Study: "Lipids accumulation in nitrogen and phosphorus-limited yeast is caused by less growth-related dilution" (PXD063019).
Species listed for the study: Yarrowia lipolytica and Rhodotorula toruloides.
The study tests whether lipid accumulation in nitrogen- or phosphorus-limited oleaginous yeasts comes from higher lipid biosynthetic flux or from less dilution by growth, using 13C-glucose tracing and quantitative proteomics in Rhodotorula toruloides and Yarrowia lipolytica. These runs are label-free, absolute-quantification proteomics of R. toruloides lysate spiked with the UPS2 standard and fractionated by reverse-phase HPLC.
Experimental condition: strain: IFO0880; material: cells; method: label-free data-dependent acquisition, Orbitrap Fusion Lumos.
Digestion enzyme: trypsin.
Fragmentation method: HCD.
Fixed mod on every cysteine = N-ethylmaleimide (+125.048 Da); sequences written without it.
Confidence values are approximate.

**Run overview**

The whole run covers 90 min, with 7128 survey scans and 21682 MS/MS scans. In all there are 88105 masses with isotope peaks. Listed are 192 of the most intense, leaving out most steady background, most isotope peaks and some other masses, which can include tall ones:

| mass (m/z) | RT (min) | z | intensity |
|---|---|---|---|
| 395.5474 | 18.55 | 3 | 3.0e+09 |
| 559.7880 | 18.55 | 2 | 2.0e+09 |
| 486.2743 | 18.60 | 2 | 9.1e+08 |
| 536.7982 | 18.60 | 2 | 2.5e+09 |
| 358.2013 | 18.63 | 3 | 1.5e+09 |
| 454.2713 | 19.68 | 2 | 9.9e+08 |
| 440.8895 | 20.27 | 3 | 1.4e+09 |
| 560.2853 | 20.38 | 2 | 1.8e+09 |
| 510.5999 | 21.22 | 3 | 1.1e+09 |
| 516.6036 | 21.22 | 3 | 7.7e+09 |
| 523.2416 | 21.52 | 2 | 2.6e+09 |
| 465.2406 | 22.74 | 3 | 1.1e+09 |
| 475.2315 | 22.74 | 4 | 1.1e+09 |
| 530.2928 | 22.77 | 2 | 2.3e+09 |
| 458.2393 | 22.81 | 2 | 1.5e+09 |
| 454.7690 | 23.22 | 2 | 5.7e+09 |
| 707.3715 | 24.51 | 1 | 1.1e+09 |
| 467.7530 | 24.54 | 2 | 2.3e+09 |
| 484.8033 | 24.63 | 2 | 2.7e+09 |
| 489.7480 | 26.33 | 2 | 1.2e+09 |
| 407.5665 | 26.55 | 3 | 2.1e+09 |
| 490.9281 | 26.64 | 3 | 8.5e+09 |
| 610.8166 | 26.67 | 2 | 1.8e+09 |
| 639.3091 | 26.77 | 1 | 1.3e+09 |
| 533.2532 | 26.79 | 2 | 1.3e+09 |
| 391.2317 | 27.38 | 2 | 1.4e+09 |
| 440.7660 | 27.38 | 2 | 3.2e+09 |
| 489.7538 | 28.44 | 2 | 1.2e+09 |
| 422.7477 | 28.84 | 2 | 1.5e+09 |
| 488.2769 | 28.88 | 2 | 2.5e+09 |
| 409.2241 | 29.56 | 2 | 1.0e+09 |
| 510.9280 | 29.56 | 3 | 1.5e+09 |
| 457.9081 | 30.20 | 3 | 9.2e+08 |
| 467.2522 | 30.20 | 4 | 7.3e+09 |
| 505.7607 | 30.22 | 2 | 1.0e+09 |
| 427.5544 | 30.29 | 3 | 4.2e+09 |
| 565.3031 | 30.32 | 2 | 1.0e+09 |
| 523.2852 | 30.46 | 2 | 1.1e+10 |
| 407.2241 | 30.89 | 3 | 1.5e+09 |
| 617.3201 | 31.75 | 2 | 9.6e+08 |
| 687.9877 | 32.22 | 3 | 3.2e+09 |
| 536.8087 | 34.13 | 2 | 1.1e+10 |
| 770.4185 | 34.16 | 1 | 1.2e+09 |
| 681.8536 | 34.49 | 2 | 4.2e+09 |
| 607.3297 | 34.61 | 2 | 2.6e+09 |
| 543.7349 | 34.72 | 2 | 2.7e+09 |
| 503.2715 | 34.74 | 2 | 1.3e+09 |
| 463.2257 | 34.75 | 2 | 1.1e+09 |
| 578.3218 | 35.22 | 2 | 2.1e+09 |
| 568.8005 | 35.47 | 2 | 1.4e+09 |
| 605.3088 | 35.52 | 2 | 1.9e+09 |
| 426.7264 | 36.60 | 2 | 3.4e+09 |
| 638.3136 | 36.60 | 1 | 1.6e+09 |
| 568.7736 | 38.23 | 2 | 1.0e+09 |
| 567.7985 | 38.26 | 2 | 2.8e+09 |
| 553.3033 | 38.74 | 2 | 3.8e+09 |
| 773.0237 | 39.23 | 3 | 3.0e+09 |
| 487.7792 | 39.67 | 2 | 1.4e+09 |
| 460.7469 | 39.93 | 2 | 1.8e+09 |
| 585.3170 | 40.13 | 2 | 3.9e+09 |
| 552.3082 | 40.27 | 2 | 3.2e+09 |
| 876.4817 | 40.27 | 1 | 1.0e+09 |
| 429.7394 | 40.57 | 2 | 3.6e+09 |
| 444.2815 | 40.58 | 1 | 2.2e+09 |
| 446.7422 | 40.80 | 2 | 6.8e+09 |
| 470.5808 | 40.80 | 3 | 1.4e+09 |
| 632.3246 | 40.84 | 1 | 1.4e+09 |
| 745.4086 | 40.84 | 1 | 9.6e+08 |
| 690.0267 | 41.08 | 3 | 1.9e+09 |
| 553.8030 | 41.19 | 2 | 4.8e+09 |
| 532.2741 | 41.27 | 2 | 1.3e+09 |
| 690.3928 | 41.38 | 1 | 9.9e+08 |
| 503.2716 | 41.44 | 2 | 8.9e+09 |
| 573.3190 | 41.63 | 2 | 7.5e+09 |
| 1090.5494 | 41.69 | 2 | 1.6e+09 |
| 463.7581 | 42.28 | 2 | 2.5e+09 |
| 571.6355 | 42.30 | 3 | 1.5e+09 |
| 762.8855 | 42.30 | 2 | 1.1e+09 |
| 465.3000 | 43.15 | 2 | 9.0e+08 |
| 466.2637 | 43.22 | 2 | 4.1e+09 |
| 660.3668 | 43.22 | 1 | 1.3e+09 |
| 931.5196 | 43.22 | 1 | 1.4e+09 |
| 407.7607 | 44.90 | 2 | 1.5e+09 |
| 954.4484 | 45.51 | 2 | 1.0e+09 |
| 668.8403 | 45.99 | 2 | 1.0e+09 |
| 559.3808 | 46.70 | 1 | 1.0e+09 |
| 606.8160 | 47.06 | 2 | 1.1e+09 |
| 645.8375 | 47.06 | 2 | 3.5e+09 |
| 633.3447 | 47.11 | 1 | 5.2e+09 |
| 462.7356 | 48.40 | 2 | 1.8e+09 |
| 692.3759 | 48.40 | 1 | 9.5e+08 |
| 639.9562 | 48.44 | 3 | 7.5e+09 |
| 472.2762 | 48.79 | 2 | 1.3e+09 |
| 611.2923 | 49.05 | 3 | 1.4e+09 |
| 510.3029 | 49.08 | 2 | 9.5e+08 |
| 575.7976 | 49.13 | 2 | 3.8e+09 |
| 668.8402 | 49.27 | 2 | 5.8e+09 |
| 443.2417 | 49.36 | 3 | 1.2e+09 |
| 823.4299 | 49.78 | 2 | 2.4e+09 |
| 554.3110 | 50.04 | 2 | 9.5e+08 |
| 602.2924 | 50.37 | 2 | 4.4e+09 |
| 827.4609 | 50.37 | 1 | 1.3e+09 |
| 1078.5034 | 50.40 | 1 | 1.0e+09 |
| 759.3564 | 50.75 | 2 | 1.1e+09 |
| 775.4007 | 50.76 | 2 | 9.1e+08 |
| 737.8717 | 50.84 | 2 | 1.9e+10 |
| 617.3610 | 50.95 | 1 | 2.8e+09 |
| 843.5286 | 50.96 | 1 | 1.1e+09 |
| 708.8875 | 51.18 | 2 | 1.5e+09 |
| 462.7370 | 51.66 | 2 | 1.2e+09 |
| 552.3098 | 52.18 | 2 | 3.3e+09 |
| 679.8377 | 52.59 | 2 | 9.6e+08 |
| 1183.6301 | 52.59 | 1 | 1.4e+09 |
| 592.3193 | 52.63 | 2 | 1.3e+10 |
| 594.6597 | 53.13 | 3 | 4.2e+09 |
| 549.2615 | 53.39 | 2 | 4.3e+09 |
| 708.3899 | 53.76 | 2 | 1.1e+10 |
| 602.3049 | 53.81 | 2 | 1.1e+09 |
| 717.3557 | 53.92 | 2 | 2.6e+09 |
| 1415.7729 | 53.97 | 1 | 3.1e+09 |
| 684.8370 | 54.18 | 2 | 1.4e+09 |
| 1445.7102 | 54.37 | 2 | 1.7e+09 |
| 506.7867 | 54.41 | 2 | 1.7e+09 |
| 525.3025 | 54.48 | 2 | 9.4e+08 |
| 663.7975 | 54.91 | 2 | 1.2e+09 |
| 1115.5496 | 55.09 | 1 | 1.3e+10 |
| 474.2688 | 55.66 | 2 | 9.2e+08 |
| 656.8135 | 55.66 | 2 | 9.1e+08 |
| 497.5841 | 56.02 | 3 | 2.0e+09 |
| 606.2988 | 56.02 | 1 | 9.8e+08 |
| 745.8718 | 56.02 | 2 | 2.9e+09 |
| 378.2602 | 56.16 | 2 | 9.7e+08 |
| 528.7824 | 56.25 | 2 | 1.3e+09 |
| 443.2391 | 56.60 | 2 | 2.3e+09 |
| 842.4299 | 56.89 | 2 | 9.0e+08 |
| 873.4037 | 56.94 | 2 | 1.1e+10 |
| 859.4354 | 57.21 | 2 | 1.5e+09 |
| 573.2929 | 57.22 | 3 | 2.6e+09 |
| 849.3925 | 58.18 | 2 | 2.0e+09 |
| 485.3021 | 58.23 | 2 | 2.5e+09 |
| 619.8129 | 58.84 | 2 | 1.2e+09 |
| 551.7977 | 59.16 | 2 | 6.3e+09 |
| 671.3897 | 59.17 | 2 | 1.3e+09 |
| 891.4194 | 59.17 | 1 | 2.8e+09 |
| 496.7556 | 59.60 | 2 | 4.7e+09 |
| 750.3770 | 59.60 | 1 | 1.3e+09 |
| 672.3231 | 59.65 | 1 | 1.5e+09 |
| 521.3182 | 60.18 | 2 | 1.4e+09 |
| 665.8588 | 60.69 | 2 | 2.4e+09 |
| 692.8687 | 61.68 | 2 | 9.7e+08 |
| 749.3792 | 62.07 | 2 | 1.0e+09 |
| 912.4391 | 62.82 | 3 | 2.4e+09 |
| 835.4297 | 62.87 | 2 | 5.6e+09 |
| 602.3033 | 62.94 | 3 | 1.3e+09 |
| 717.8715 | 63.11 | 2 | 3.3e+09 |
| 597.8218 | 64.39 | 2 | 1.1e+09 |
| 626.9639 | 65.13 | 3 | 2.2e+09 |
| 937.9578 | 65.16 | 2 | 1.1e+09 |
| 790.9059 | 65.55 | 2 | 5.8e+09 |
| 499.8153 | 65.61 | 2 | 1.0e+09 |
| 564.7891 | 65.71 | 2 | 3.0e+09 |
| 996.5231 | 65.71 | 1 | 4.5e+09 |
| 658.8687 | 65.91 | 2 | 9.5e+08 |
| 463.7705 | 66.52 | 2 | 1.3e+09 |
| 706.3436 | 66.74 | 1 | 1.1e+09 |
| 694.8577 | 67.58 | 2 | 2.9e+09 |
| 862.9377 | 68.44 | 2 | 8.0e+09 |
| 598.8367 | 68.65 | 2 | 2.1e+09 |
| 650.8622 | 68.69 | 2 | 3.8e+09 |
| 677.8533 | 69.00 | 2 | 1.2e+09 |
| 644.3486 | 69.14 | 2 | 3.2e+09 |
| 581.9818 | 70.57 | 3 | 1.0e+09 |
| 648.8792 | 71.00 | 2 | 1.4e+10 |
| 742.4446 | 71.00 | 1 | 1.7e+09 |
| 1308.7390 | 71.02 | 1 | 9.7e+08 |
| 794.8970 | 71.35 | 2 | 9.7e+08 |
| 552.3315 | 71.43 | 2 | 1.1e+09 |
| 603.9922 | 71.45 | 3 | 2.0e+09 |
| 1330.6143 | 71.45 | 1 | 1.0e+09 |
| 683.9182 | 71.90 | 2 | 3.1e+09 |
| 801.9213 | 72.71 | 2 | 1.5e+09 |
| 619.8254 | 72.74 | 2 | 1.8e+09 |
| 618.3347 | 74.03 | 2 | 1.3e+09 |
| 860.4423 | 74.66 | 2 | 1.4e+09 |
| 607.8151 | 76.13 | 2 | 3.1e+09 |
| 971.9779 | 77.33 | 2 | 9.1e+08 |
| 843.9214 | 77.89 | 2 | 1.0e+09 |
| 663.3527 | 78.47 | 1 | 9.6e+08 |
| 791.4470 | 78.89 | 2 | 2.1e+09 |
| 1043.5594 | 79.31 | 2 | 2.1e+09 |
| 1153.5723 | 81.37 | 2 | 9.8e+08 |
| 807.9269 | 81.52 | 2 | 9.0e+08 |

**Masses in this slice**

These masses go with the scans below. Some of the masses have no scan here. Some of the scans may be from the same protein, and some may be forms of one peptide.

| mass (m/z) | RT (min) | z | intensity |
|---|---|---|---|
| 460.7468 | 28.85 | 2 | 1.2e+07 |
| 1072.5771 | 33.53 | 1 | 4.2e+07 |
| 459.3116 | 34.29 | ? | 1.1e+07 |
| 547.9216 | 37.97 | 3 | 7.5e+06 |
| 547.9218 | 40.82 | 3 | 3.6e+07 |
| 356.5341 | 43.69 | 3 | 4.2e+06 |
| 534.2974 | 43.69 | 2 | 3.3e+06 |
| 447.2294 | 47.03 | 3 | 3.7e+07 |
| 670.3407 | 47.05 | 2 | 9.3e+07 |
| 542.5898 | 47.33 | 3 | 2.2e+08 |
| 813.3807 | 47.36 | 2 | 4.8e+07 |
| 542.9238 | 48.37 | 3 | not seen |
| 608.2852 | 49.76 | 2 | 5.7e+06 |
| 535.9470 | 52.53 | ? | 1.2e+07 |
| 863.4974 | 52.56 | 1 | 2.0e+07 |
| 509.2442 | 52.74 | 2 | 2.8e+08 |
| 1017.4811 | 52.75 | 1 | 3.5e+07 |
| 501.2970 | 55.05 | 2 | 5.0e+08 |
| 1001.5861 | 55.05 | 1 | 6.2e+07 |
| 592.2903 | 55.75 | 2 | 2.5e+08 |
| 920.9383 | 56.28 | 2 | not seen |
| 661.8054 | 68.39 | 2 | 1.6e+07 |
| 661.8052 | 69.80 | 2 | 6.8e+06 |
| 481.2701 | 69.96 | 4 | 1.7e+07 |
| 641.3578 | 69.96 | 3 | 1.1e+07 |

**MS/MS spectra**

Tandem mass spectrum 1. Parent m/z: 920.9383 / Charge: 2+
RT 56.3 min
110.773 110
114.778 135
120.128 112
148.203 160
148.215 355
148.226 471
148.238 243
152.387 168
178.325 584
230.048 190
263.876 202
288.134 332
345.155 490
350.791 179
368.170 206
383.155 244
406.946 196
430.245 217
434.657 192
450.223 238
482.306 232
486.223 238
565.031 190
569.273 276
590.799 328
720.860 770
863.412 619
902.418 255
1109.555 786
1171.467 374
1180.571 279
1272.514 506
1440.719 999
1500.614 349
Assignments: no assignments
Call: none found

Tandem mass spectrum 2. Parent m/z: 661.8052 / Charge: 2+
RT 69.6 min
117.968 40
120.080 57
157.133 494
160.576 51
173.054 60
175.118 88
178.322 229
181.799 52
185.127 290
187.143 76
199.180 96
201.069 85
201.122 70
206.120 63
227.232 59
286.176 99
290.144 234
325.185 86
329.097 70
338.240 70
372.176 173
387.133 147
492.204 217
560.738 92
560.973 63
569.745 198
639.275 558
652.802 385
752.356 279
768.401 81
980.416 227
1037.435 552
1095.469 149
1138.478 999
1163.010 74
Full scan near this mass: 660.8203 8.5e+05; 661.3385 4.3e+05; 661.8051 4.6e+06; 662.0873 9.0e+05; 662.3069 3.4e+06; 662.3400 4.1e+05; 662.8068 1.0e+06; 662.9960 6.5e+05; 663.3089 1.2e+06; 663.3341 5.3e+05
Assignments: 120.080 [Imm-F], 157.133 [a2], 175.118 [y1], 185.127 [b2], 286.176 [b3], 290.144 [y2], 325.185 [b4-H2O], 387.133 [int. TGC], 492.204 [y4], 560.738 [y9-H2O(2+)], 569.745 [y9(2+)], 639.275 [y5], 652.802 [precursor-H2O(2+)], 752.356 [y6], 980.416 [y7], 1037.435 [y8], 1138.478 [y9]
Call: ALTGCIFSDDR (0.99)

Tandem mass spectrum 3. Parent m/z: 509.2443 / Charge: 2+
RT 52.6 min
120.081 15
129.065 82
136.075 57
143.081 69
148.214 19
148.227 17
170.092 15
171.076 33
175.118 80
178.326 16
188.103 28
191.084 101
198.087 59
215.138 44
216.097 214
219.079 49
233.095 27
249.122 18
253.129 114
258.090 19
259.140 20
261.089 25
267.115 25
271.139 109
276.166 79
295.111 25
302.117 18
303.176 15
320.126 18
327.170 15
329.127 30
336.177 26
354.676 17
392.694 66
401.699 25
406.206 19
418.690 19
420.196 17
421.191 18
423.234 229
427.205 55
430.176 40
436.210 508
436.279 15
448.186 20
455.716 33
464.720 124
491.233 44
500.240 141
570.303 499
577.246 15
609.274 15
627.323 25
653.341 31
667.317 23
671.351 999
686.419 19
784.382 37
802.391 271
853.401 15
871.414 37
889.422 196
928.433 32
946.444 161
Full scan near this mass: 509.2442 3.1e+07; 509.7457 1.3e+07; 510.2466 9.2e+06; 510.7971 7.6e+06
Assignments: 120.081 [Imm-F], 129.065 [b2], 175.118 [y1], 188.103 [a3], 191.084 [int. SM-CO], 198.087 [b3-H2O], 216.097 [b3], 219.079 [int. SM], 233.095 [int. MT], 249.122 [int. TF], 259.140 [y2-NH3], 276.166 [y2], 302.117 [int. SMT-H2O], 320.126 [int. SMT], 327.170 [y5-H2O(2+)], 329.127 [b4-H2O], 336.177 [y5(2+)], 392.694 [y6-H2O(2+)], 401.699 [y6(2+)], 406.206 [y3-NH3], 423.234 [y3], 430.176 [b5-H2O], 436.210 [y7-H2O(2+)], 448.186 [b5], 464.720 [y8-H2O(2+)], 500.240 [precursor-H2O(2+)], 570.303 [y4], 577.246 [b6-H2O], 653.341 [y5-H2O], 671.351 [y5], 784.382 [y6-H2O], 802.391 [y6], 871.414 [y7-H2O], 889.422 [y7], 928.433 [y8-H2O], 946.444 [y8]
Call: AGSMTFFTR (0.99)

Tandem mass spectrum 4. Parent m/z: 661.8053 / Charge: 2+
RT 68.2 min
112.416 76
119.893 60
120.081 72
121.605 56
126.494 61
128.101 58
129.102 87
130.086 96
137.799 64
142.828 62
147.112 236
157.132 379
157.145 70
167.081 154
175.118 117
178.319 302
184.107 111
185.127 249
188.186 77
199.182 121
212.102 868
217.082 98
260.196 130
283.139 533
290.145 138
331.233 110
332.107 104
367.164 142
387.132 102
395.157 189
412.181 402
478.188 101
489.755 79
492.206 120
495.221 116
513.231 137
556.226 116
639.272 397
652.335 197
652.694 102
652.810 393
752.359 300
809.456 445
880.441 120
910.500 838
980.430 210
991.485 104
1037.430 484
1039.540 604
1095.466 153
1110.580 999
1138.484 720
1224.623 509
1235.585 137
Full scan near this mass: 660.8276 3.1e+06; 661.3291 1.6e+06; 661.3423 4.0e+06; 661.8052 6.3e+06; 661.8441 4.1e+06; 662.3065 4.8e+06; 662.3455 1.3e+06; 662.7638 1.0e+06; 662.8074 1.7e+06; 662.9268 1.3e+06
The same precursor as scan 2. The peaks in common include scan 2's y1, y2, y4, y5, y6, y7, y8 and y9.
Assignments: 120.081 [Imm-F], 157.132 [a2], 175.118 [y1], 185.127 [b2], 290.145 [y2], 387.132 [int. TGC], 492.206 [y4], 639.272 [y5], 652.810 [precursor-H2O(2+)], 752.359 [y6], 980.430 [y7], 1037.430 [y8], 1138.484 [y9]
Call: ALTGCIFSDDR (0.99)

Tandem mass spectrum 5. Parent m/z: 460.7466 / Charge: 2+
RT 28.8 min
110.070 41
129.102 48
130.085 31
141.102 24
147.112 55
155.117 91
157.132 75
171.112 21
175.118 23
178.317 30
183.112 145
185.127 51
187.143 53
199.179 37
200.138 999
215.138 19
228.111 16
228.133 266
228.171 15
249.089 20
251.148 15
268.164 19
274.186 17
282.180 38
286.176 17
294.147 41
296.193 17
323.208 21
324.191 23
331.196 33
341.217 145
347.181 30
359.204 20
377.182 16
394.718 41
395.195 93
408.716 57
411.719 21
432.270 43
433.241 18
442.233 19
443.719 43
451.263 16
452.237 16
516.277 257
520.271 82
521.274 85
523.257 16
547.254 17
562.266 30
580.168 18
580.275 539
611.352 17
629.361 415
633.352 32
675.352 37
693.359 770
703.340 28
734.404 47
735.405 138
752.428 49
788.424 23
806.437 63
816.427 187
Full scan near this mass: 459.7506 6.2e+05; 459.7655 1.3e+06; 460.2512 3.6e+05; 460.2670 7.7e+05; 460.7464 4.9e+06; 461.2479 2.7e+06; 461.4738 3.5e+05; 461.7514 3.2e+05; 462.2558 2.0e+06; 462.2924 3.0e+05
Assignments: 129.102 [y1-H2O], 130.085 [y1-NH3], 147.112 [y1], 171.112 [int. LG], 200.138 [a2], 228.133 [b2], 249.089 [int. TM[Oxidation]], 294.147 [y2], 323.208 [b3-H2O], 324.191 [b3-NH3], 331.196 [y3-CH4SO], 341.217 [b3], 347.181 [y6(2+)], 377.182 [y3-H2O], 394.718 [y7-H2O(2+)], 395.195 [y3], 452.237 [precursor-NH3(2+)], 516.277 [y5-CH4SO], 523.257 [y4], 562.266 [y5-H2O], 580.275 [y5], 629.361 [y6-CH4SO], 675.352 [y6-H2O], 693.359 [y6], 788.424 [y7-H2O], 806.437 [y7]
Call: NLLGQTM[Oxidation]K (0.99)

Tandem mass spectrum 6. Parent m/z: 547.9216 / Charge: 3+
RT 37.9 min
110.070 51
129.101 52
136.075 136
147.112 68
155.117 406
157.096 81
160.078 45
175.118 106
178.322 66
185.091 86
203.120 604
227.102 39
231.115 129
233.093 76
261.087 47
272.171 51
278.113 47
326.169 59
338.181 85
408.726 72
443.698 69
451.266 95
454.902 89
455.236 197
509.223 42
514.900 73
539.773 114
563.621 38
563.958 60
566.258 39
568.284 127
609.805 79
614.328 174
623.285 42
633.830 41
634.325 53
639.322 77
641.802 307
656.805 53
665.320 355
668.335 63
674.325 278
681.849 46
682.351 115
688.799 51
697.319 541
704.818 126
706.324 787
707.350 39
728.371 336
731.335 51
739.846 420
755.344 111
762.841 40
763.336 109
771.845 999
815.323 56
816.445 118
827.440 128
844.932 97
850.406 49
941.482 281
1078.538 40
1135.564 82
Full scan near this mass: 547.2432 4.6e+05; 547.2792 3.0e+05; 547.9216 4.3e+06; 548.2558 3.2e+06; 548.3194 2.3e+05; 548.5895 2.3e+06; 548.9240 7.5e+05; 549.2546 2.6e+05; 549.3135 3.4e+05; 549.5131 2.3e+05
Assignments: 110.070 [Imm-H], 136.075 [Imm-Y], 175.118 [y1], 203.120 [a2], 231.115 [b2], 278.113 [int. NY], 338.181 [y2], 451.266 [y3], 514.900 [y12(3+)], 539.773 [y8(2+)], 568.284 [y9(2+)], 609.805 [y10-CH4SO(2+)], 614.328 [y4], 641.802 [y10(2+)], 674.325 [y11-CH4SO(2+)], 697.319 [y11-H2O(2+)], 706.324 [y11(2+)], 728.371 [y5], 739.846 [y12-CH4SO(2+)], 762.841 [y12-H2O(2+)], 763.336 [y12-NH3(2+)], 771.845 [y12(2+)], 815.323 [b7], 827.440 [y6], 941.482 [y7], 1078.538 [y8], 1135.564 [y9]
Call: VMEM[Oxidation]GHNVNYLYR (0.99)

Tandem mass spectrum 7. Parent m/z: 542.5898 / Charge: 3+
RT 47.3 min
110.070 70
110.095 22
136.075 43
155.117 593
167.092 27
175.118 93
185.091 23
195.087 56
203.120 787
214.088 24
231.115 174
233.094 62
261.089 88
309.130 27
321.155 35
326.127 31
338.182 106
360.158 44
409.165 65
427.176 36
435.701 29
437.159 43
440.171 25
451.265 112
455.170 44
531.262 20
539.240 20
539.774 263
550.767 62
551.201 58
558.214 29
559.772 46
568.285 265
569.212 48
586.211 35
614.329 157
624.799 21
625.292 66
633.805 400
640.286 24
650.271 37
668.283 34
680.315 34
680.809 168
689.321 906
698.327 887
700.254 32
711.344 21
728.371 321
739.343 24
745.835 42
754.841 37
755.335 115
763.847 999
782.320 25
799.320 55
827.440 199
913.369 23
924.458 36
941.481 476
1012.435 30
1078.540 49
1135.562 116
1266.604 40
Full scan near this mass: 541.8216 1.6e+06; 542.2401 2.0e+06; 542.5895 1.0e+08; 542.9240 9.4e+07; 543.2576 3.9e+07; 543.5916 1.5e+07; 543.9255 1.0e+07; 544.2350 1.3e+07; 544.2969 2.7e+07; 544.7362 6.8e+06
Relative to scan 6, the neutral mass is about 16.00 Da lighter. Shared peaks include scan 6's y4, y5, y6, y7, y8, y8(2+), y9 and y9(2+). Moved by the same mass, divided by the ion's charge: that scan's b7 to 799.320, y10(2+) to 633.805, y11(2+) to 698.327, y12(2+) to 763.847.
Assignments: 110.070 [Imm-H], 136.075 [Imm-Y], 167.092 [int. GH-CO], 175.118 [y1], 195.087 [int. GH], 203.120 [a2], 231.115 [b2], 233.094 [int. ME-CO], 261.089 [int. ME], 309.130 [int. GHN], 321.155 [y2-NH3], 326.127 [int. MGH], 338.182 [y2], 360.158 [b3], 440.171 [int. MGHN], 451.265 [y3], 455.170 [int. EMGH], 531.262 [y8-NH3(2+)], 539.774 [y8(2+)], 559.772 [y9-NH3(2+)], 568.285 [y9(2+)], 614.329 [y4], 625.292 [y10-NH3(2+)], 633.805 [y10(2+)], 689.321 [y11-H2O(2+)], 698.327 [y11(2+)], 711.344 [y5-NH3], 728.371 [y5], 754.841 [y12-H2O(2+)], 755.335 [y12-NH3(2+)], 763.847 [y12(2+)], 799.320 [b7], 827.440 [y6], 924.458 [y7-NH3], 941.481 [y7], 1012.435 [b9], 1078.540 [y8], 1135.562 [y9], 1266.604 [y10]
Call: VMEMGHNVNYLYR (0.99)

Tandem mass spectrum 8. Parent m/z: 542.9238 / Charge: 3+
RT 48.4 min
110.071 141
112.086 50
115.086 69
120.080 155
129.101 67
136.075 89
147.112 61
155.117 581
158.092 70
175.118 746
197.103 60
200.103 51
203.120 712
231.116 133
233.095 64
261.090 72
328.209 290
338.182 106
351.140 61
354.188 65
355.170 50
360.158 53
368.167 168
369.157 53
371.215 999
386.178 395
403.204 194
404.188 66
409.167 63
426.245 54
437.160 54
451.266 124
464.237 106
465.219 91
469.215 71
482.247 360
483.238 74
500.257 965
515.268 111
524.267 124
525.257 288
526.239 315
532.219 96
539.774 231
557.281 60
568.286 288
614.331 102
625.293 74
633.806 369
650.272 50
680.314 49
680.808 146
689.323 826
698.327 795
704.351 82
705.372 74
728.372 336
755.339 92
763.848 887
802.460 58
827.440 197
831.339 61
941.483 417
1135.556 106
Assignments: 110.071 [Imm-H], 112.086 [Imm-R-NH3], 136.075 [Imm-Y], 158.092 [y1-NH3], 175.118 [y1], 203.120 [a2], 231.116 [b2], 233.095 [int. ME-CO], 261.090 [int. ME], 338.182 [y2], 360.158 [b3], 451.266 [y3], 465.219 [int. HNVN], 539.774 [y8(2+)], 568.286 [y9(2+)], 614.331 [y4], 625.293 [y10-NH3(2+)], 633.806 [y10(2+)], 689.323 [y11-H2O(2+)], 698.327 [y11(2+)], 728.372 [y5], 755.339 [y12-NH3(2+)], 763.848 [y12(2+)], 827.440 [y6], 941.483 [y7], 1135.556 [y9]
Call: VMEMGHNVNYLYR picked at isotope +1 (0.99)

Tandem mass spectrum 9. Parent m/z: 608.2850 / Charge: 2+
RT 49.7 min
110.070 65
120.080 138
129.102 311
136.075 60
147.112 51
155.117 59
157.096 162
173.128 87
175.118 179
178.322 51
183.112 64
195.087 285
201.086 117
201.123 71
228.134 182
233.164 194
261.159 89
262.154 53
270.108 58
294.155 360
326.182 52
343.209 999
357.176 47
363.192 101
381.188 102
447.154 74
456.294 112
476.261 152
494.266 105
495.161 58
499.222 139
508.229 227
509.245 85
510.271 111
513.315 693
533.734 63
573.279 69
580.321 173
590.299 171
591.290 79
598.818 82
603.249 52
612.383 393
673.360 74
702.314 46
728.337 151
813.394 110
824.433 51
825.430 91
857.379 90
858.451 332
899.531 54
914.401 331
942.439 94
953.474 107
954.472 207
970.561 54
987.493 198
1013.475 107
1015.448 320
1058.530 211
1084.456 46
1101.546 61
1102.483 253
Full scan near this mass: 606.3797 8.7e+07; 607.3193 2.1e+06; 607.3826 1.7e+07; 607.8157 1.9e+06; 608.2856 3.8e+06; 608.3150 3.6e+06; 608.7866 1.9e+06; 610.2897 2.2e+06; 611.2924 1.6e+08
Assignments: 120.080 [Imm-F], 173.128 [a2], 175.118 [y1], 183.112 [b2-H2O], 201.123 [b2], 262.154 [y2], 363.192 [y3], 499.222 [y8-H2O(2+)], 508.229 [y8(2+)], 510.271 [y4], 728.337 [y5], 857.379 [y6], 914.401 [y7], 1015.448 [y8], 1084.456 [y9-H2O], 1102.483 [y9]
Call: LSTGEW[Dioxidation]FTSR (0.90)

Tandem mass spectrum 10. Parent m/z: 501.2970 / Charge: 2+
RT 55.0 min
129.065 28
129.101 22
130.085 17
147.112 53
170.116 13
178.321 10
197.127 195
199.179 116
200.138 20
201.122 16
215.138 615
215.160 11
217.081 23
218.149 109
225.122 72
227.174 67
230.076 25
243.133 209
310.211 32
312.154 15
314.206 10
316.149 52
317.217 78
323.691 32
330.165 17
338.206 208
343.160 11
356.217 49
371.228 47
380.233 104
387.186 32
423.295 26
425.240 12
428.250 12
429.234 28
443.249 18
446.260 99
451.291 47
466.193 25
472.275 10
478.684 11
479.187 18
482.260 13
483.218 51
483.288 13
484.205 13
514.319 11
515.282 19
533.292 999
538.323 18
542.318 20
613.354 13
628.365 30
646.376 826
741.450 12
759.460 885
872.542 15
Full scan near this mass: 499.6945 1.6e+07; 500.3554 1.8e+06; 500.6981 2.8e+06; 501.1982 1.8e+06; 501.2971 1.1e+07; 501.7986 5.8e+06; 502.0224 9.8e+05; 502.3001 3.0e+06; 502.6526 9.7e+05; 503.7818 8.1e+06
Assignments: 129.101 [y1-H2O], 130.085 [y1-NH3], 147.112 [y1], 199.179 [int. IL-CO], 200.138 [y2-H2O], 201.122 [y2-NH3], 215.138 [a2], 217.081 [int. SE], 218.149 [y2], 225.122 [b2-H2O], 227.174 [int. IL], 243.133 [b2], 312.154 [int. LSE-H2O], 314.206 [int. LLS], 316.149 [int. SEV], 317.217 [y3], 323.691 [y6(2+)], 330.165 [int. LSE], 338.206 [b3-H2O], 356.217 [b3], 371.228 [y7-H2O(2+)], 380.233 [y7(2+)], 387.186 [int. SEVA], 428.250 [y4-H2O], 429.234 [y4-NH3], 443.249 [int. LLSE], 446.260 [y4], 451.291 [b4-H2O], 515.282 [y5-H2O], 533.292 [y5], 538.323 [b5-H2O], 628.365 [y6-H2O], 646.376 [y6], 741.450 [y7-H2O], 759.460 [y7], 872.542 [y8]
Call: EILLSEVAK (0.99)

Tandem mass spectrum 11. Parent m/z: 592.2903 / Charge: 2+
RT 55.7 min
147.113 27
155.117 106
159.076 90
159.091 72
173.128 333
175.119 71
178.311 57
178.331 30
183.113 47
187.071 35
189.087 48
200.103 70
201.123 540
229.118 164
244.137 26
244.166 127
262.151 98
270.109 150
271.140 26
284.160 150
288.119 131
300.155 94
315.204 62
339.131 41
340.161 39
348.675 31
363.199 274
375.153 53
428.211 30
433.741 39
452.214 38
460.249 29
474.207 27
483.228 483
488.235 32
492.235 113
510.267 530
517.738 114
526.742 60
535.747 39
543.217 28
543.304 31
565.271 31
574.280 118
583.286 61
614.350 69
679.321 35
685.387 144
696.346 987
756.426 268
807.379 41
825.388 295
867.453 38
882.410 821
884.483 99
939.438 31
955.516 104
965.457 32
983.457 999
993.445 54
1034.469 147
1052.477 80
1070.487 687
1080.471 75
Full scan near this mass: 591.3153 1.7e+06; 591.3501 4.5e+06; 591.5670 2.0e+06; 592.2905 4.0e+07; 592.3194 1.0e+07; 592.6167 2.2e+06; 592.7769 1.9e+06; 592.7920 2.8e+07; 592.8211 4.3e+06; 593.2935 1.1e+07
Relative to scan 9, the neutral mass is about 31.99 Da lighter. Recurring here: that scan's b2, y1, y2, y3 and y4. Shifted by that mass, divided by the ion's charge: scan 9's y5 to 696.346, y6 to 825.388, y7 to 882.410, y8 to 983.457, y8(2+) to 492.235.
Assignments: 159.076 [int. TG], 159.091 [Imm-W], 173.128 [a2], 175.119 [y1], 183.113 [b2-H2O], 187.071 [int. GE], 189.087 [int. ST], 201.123 [b2], 244.137 [y2-H2O], 262.151 [y2], 270.109 [int. TGE-H2O], 284.160 [b3-H2O], 288.119 [int. TGE], 340.161 [y5-NH3(2+)], 348.675 [y5(2+)], 363.199 [y3], 375.153 [int. STGE], 483.228 [y8-H2O(2+)], 488.235 [b5], 492.235 [y8(2+)], 510.267 [y4], 526.742 [y9-H2O(2+)], 535.747 [y9(2+)], 583.286 [precursor-H2O(2+)], 679.321 [y5-NH3], 696.346 [y5], 807.379 [y6-H2O], 825.388 [y6], 882.410 [y7], 983.457 [y8], 1052.477 [y9-H2O], 1070.487 [y9]
Call: LSTGEWFTSR (0.99)

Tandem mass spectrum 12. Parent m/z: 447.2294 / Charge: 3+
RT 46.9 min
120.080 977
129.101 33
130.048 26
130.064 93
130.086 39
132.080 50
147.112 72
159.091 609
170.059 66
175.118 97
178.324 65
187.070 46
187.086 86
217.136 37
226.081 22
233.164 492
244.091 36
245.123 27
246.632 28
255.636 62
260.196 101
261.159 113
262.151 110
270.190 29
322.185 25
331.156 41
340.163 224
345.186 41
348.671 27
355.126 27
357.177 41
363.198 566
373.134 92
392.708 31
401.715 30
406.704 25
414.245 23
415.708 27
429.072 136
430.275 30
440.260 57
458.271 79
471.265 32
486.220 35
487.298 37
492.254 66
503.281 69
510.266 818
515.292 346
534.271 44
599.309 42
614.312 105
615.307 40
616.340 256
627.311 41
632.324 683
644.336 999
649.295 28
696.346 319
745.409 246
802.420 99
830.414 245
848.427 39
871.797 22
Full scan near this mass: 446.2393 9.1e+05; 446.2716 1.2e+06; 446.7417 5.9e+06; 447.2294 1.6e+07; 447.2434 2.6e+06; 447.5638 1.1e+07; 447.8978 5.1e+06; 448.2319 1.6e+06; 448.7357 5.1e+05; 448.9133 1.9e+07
Against scan 11, the neutral mass is about 156.10 Da heavier. Shared peaks include scan 11's y1, y2, y3, y4, y5 and y5(2+). Shifted by that mass: that scan's b5 to 644.336 (b6 here).
Assignments: 120.080 [Imm-F], 159.091 [Imm-W], 175.118 [y1], 187.070 [int. GE], 245.123 [y2-NH3], 246.632 [y4-H2O(2+)], 255.636 [y4(2+)], 262.151 [y2], 270.190 [b2], 340.163 [y5-NH3(2+)], 345.186 [y3-H2O], 348.671 [y5(2+)], 363.198 [y3], 406.704 [b7-H2O(2+)], 415.708 [b7(2+)], 430.275 [a4], 440.260 [b4-H2O], 458.271 [b4], 487.298 [a5], 492.254 [y4-H2O], 510.266 [y4], 515.292 [b5], 616.340 [a6], 627.311 [b6-NH3], 644.336 [b6], 696.346 [y5], 802.420 [a7], 830.414 [b7]
Call: RLSTGEWFTSR (0.99)

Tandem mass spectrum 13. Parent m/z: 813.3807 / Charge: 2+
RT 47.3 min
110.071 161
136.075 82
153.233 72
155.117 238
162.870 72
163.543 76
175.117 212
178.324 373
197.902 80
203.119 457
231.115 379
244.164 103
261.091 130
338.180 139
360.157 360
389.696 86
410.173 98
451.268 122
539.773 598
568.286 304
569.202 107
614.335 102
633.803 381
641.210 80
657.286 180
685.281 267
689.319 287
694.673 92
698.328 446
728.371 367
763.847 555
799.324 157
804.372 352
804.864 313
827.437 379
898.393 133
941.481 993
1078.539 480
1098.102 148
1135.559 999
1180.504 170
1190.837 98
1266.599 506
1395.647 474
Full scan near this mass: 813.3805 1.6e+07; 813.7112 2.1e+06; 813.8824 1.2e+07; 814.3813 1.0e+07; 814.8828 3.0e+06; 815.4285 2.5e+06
The same neutral mass as scan 7, at another charge and at about the same time. Recurring here: scan 7's y8, y8(2+), y9, y9(2+), y10, y10(2+), y11(2+) and y12(2+).
Assignments: 110.071 [Imm-H], 136.075 [Imm-Y], 175.117 [y1], 203.119 [a2], 231.115 [b2], 261.091 [int. ME], 338.180 [y2], 360.157 [b3], 451.268 [y3], 539.773 [y8(2+)], 568.286 [y9(2+)], 614.335 [y4], 633.803 [y10(2+)], 657.286 [a6], 685.281 [b6], 689.319 [y11-H2O(2+)], 698.328 [y11(2+)], 728.371 [y5], 763.847 [y12(2+)], 799.324 [b7], 804.372 [precursor-H2O(2+)], 804.864 [precursor-NH3(2+)], 827.437 [y6], 898.393 [b8], 941.481 [y7], 1078.539 [y8], 1135.559 [y9], 1266.599 [y10], 1395.647 [y11]
Call: VMEMGHNVNYLYR (0.99)

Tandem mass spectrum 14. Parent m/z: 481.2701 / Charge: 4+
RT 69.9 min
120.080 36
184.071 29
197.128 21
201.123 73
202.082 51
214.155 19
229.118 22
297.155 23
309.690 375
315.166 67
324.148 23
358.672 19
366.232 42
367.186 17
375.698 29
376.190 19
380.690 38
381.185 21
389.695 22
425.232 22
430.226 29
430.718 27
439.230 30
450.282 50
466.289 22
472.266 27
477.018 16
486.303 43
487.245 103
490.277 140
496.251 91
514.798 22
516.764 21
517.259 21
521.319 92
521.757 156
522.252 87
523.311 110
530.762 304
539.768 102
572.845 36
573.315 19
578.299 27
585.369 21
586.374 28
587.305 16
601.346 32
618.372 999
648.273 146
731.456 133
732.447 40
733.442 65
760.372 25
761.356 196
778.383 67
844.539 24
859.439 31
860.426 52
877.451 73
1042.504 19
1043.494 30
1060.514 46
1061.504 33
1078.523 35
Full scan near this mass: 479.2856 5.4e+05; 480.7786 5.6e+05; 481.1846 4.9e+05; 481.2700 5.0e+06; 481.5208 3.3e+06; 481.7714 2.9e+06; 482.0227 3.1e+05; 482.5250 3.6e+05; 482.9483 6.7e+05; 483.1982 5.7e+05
Assignments: 120.080 [Imm-F], 184.071 [int. NS-H2O], 201.123 [int. SL], 202.082 [int. NS], 214.155 [a2], 297.155 [int. NSL-H2O], 309.690 [y5(2+)], 315.166 [int. NSL], 324.148 [b6-H2O(2+)], 366.232 [y6(2+)], 380.690 [b7-H2O(2+)], 381.185 [b7-NH3(2+)], 389.695 [b7(2+)], 430.226 [b8-H2O(2+)], 430.718 [b8-NH3(2+)], 439.230 [b8(2+)], 450.282 [y3], 466.289 [y8(2+)], 472.266 [int. PAFR], 477.018 [precursor-NH3(4+)], 487.245 [b9-H2O(2+)], 496.251 [b9(2+)], 514.798 [y9-NH3(2+)], 521.319 [y4], 523.311 [y9(2+)], 530.762 [b10-H2O(2+)], 539.768 [b10(2+)], 572.845 [y10(2+)], 587.305 [b11-H2O(2+)], 601.346 [y5-NH3], 618.372 [y5], 648.273 [b6-NH3], 731.456 [y6], 760.372 [b7-H2O], 761.356 [b7-NH3], 778.383 [b7], 844.539 [y7], 859.439 [b8-H2O], 860.426 [b8-NH3], 877.451 [b8], 1060.514 [b10-H2O], 1061.504 [b10-NH3], 1078.523 [b10]
Call: QLGHDNLVNSLLPAFRK (0.99)

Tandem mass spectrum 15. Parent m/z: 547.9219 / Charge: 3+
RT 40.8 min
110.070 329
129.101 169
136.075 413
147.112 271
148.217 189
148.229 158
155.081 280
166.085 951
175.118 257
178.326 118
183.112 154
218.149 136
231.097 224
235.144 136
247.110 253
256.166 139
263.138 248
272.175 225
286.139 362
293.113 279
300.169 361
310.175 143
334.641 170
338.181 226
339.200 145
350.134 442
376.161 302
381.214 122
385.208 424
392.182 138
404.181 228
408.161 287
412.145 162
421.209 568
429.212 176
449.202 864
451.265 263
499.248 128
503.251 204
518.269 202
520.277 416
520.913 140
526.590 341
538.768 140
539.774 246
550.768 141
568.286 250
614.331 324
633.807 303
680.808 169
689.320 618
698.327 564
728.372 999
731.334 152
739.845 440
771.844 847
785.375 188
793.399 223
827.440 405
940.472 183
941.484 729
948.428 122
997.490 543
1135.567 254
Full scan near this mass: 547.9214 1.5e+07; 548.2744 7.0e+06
Same precursor as scan 6, but 3 min later. A modification may sit on another residue here, which would move the fragments between the two sites. Recurring here: scan 6's y4, y5, y6, y7, y8(2+), y9, y9(2+) and y12(2+).
Assignments: 110.070 [Imm-H], 136.075 [Imm-Y], 175.118 [y1], 183.112 [b2-CH4SO], 247.110 [b2], 338.181 [y2], 408.161 [b7(2+)], 451.265 [y3], 526.590 [precursor-CH4SO(3+)], 539.774 [y8(2+)], 568.286 [y9(2+)], 614.331 [y4], 633.807 [y10(2+)], 689.320 [y11-H2O(2+)], 698.327 [y11(2+)], 728.372 [y5], 739.845 [y12-CH4SO(2+)], 771.844 [y12(2+)], 827.440 [y6], 941.484 [y7], 1135.567 [y9]
Call: VM[Oxidation]EMGHNVNYLYR (0.99)

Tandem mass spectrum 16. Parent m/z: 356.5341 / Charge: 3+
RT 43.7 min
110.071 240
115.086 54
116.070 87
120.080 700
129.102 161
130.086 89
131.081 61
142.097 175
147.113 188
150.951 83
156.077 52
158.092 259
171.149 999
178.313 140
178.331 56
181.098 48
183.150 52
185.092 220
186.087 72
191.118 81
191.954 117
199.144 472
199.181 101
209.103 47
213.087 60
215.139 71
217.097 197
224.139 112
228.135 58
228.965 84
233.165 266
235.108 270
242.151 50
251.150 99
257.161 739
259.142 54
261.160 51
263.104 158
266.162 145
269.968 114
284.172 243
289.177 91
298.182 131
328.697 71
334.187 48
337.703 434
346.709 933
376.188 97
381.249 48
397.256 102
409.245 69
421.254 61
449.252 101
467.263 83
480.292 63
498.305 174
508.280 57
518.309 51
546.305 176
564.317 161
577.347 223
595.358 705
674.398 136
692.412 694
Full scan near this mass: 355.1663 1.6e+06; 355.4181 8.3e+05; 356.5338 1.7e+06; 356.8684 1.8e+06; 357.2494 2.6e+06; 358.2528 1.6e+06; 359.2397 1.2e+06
Assignments: 110.071 [Imm-H], 120.080 [Imm-F], 129.102 [y1-H2O], 130.086 [y1-NH3], 147.113 [y1], 185.092 [int. DP-CO], 213.087 [int. DP], 215.139 [int. TL], 233.165 [a2], 235.108 [int. FD-CO], 251.150 [int. LH], 261.160 [b2], 263.104 [int. FD], 266.162 [y2-H2O], 284.172 [y2], 289.177 [y5-H2O(2+)], 298.182 [y5(2+)], 337.703 [y6-H2O(2+)], 346.709 [y6(2+)], 376.188 [b3], 397.256 [y3], 409.245 [int. PPTL], 449.252 [int. PTLH], 480.292 [y4-H2O], 498.305 [y4], 546.305 [int. PPTLH], 577.347 [y5-H2O], 595.358 [y5], 674.398 [y6-H2O], 692.412 [y6]
Call: IFDPPTLHK (0.99)

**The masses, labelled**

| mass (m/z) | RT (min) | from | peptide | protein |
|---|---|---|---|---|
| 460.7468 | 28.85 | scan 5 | NLLGQTM[Oxidation]K | BY PROTMAP: gi|647394773|emb|CDR36007.1| RHTO0S01e12134g1_1 [Rhodosporidium toruloides] (A0A0K3C9M3) |
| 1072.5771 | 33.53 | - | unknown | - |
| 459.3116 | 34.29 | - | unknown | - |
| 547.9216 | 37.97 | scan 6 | VMEM[Oxidation]GHNVNYLYR | BY PROTMAP: gi|647394773|emb|CDR36007.1| RHTO0S01e12134g1_1 [Rhodosporidium toruloides] (A0A0K3C9M3) |
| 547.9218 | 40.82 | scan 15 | VM[Oxidation]EMGHNVNYLYR | BY PROTMAP: gi|647394773|emb|CDR36007.1| RHTO0S01e12134g1_1 [Rhodosporidium toruloides] (A0A0K3C9M3) |
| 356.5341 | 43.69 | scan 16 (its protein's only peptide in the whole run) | IFDPPTLHK | C-8 sterol isomerase (A0A061B4J6) (rests on one peptide) |
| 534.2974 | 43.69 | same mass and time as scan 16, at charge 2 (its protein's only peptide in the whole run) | IFDPPTLHK | C-8 sterol isomerase (A0A061B4J6) (rests on one peptide) |
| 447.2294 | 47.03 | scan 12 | RLSTGEWFTSR | BY PROTMAP: gi|647394773|emb|CDR36007.1| RHTO0S01e12134g1_1 [Rhodosporidium toruloides] (A0A0K3C9M3) |
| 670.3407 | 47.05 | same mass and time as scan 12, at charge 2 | RLSTGEWFTSR | BY PROTMAP: gi|647394773|emb|CDR36007.1| RHTO0S01e12134g1_1 [Rhodosporidium toruloides] (A0A0K3C9M3) |
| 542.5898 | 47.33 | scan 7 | VMEMGHNVNYLYR | BY PROTMAP: gi|647394773|emb|CDR36007.1| RHTO0S01e12134g1_1 [Rhodosporidium toruloides] (A0A0K3C9M3) |
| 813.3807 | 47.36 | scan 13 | VMEMGHNVNYLYR | BY PROTMAP: gi|647394773|emb|CDR36007.1| RHTO0S01e12134g1_1 [Rhodosporidium toruloides] (A0A0K3C9M3) |
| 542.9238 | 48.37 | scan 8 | VMEMGHNVNYLYR picked at isotope +1 | BY PROTMAP: gi|647394773|emb|CDR36007.1| RHTO0S01e12134g1_1 [Rhodosporidium toruloides] (A0A0K3C9M3) |
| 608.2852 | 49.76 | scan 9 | LSTGEW[Dioxidation]FTSR | BY PROTMAP: gi|647394773|emb|CDR36007.1| RHTO0S01e12134g1_1 [Rhodosporidium toruloides] (A0A0K3C9M3) |
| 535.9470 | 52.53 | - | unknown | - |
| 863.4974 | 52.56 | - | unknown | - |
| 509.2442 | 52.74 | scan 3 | AGSMTFFTR | Multifunctional fusion protein (A0A0K3C438) |
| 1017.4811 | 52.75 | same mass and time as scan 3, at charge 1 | AGSMTFFTR | Multifunctional fusion protein (A0A0K3C438) |
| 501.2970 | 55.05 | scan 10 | EILLSEVAK | Multifunctional fusion protein (A0A0K3C438) |
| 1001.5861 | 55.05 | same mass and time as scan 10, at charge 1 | EILLSEVAK | Multifunctional fusion protein (A0A0K3C438) |
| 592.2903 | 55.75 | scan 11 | LSTGEWFTSR | BY PROTMAP: gi|647394773|emb|CDR36007.1| RHTO0S01e12134g1_1 [Rhodosporidium toruloides] (A0A0K3C9M3) |
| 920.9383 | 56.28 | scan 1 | unknown | - |
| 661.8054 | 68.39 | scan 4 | ALTGCIFSDDR | Multifunctional fusion protein (A0A0K3C438) |
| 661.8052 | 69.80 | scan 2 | ALTGCIFSDDR | Multifunctional fusion protein (A0A0K3C438) |
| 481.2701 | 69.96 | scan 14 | QLGHDNLVNSLLPAFRK | BY PROTMAP: gi|647394773|emb|CDR36007.1| RHTO0S01e12134g1_1 [Rhodosporidium toruloides] (A0A0K3C9M3) |
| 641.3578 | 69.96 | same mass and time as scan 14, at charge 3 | QLGHDNLVNSLLPAFRK | BY PROTMAP: gi|647394773|emb|CDR36007.1| RHTO0S01e12134g1_1 [Rhodosporidium toruloides] (A0A0K3C9M3) |

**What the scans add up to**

- Scans 2, 3, 4 and 10: 3 peptides of Multifunctional fusion protein (FGENESH: predicted gene_1.180, A0A0K3C438). These scans cover residues 358-366, 467-477 and 522-530 of its 555 residues.
- Scans 5, 6, 7, 8, 9, 11, 12, 13, 14 and 15: 5 peptides of BY PROTMAP: gi|647394773|emb|CDR36007.1| RHTO0S01e12134g1_1 [Rhodosporidium toruloides] (FGENESH: predicted gene_2.362, A0A0K3C9M3). These scans cover residues 134-144, 195-211, 242-249 and 482-494 of its 607 residues.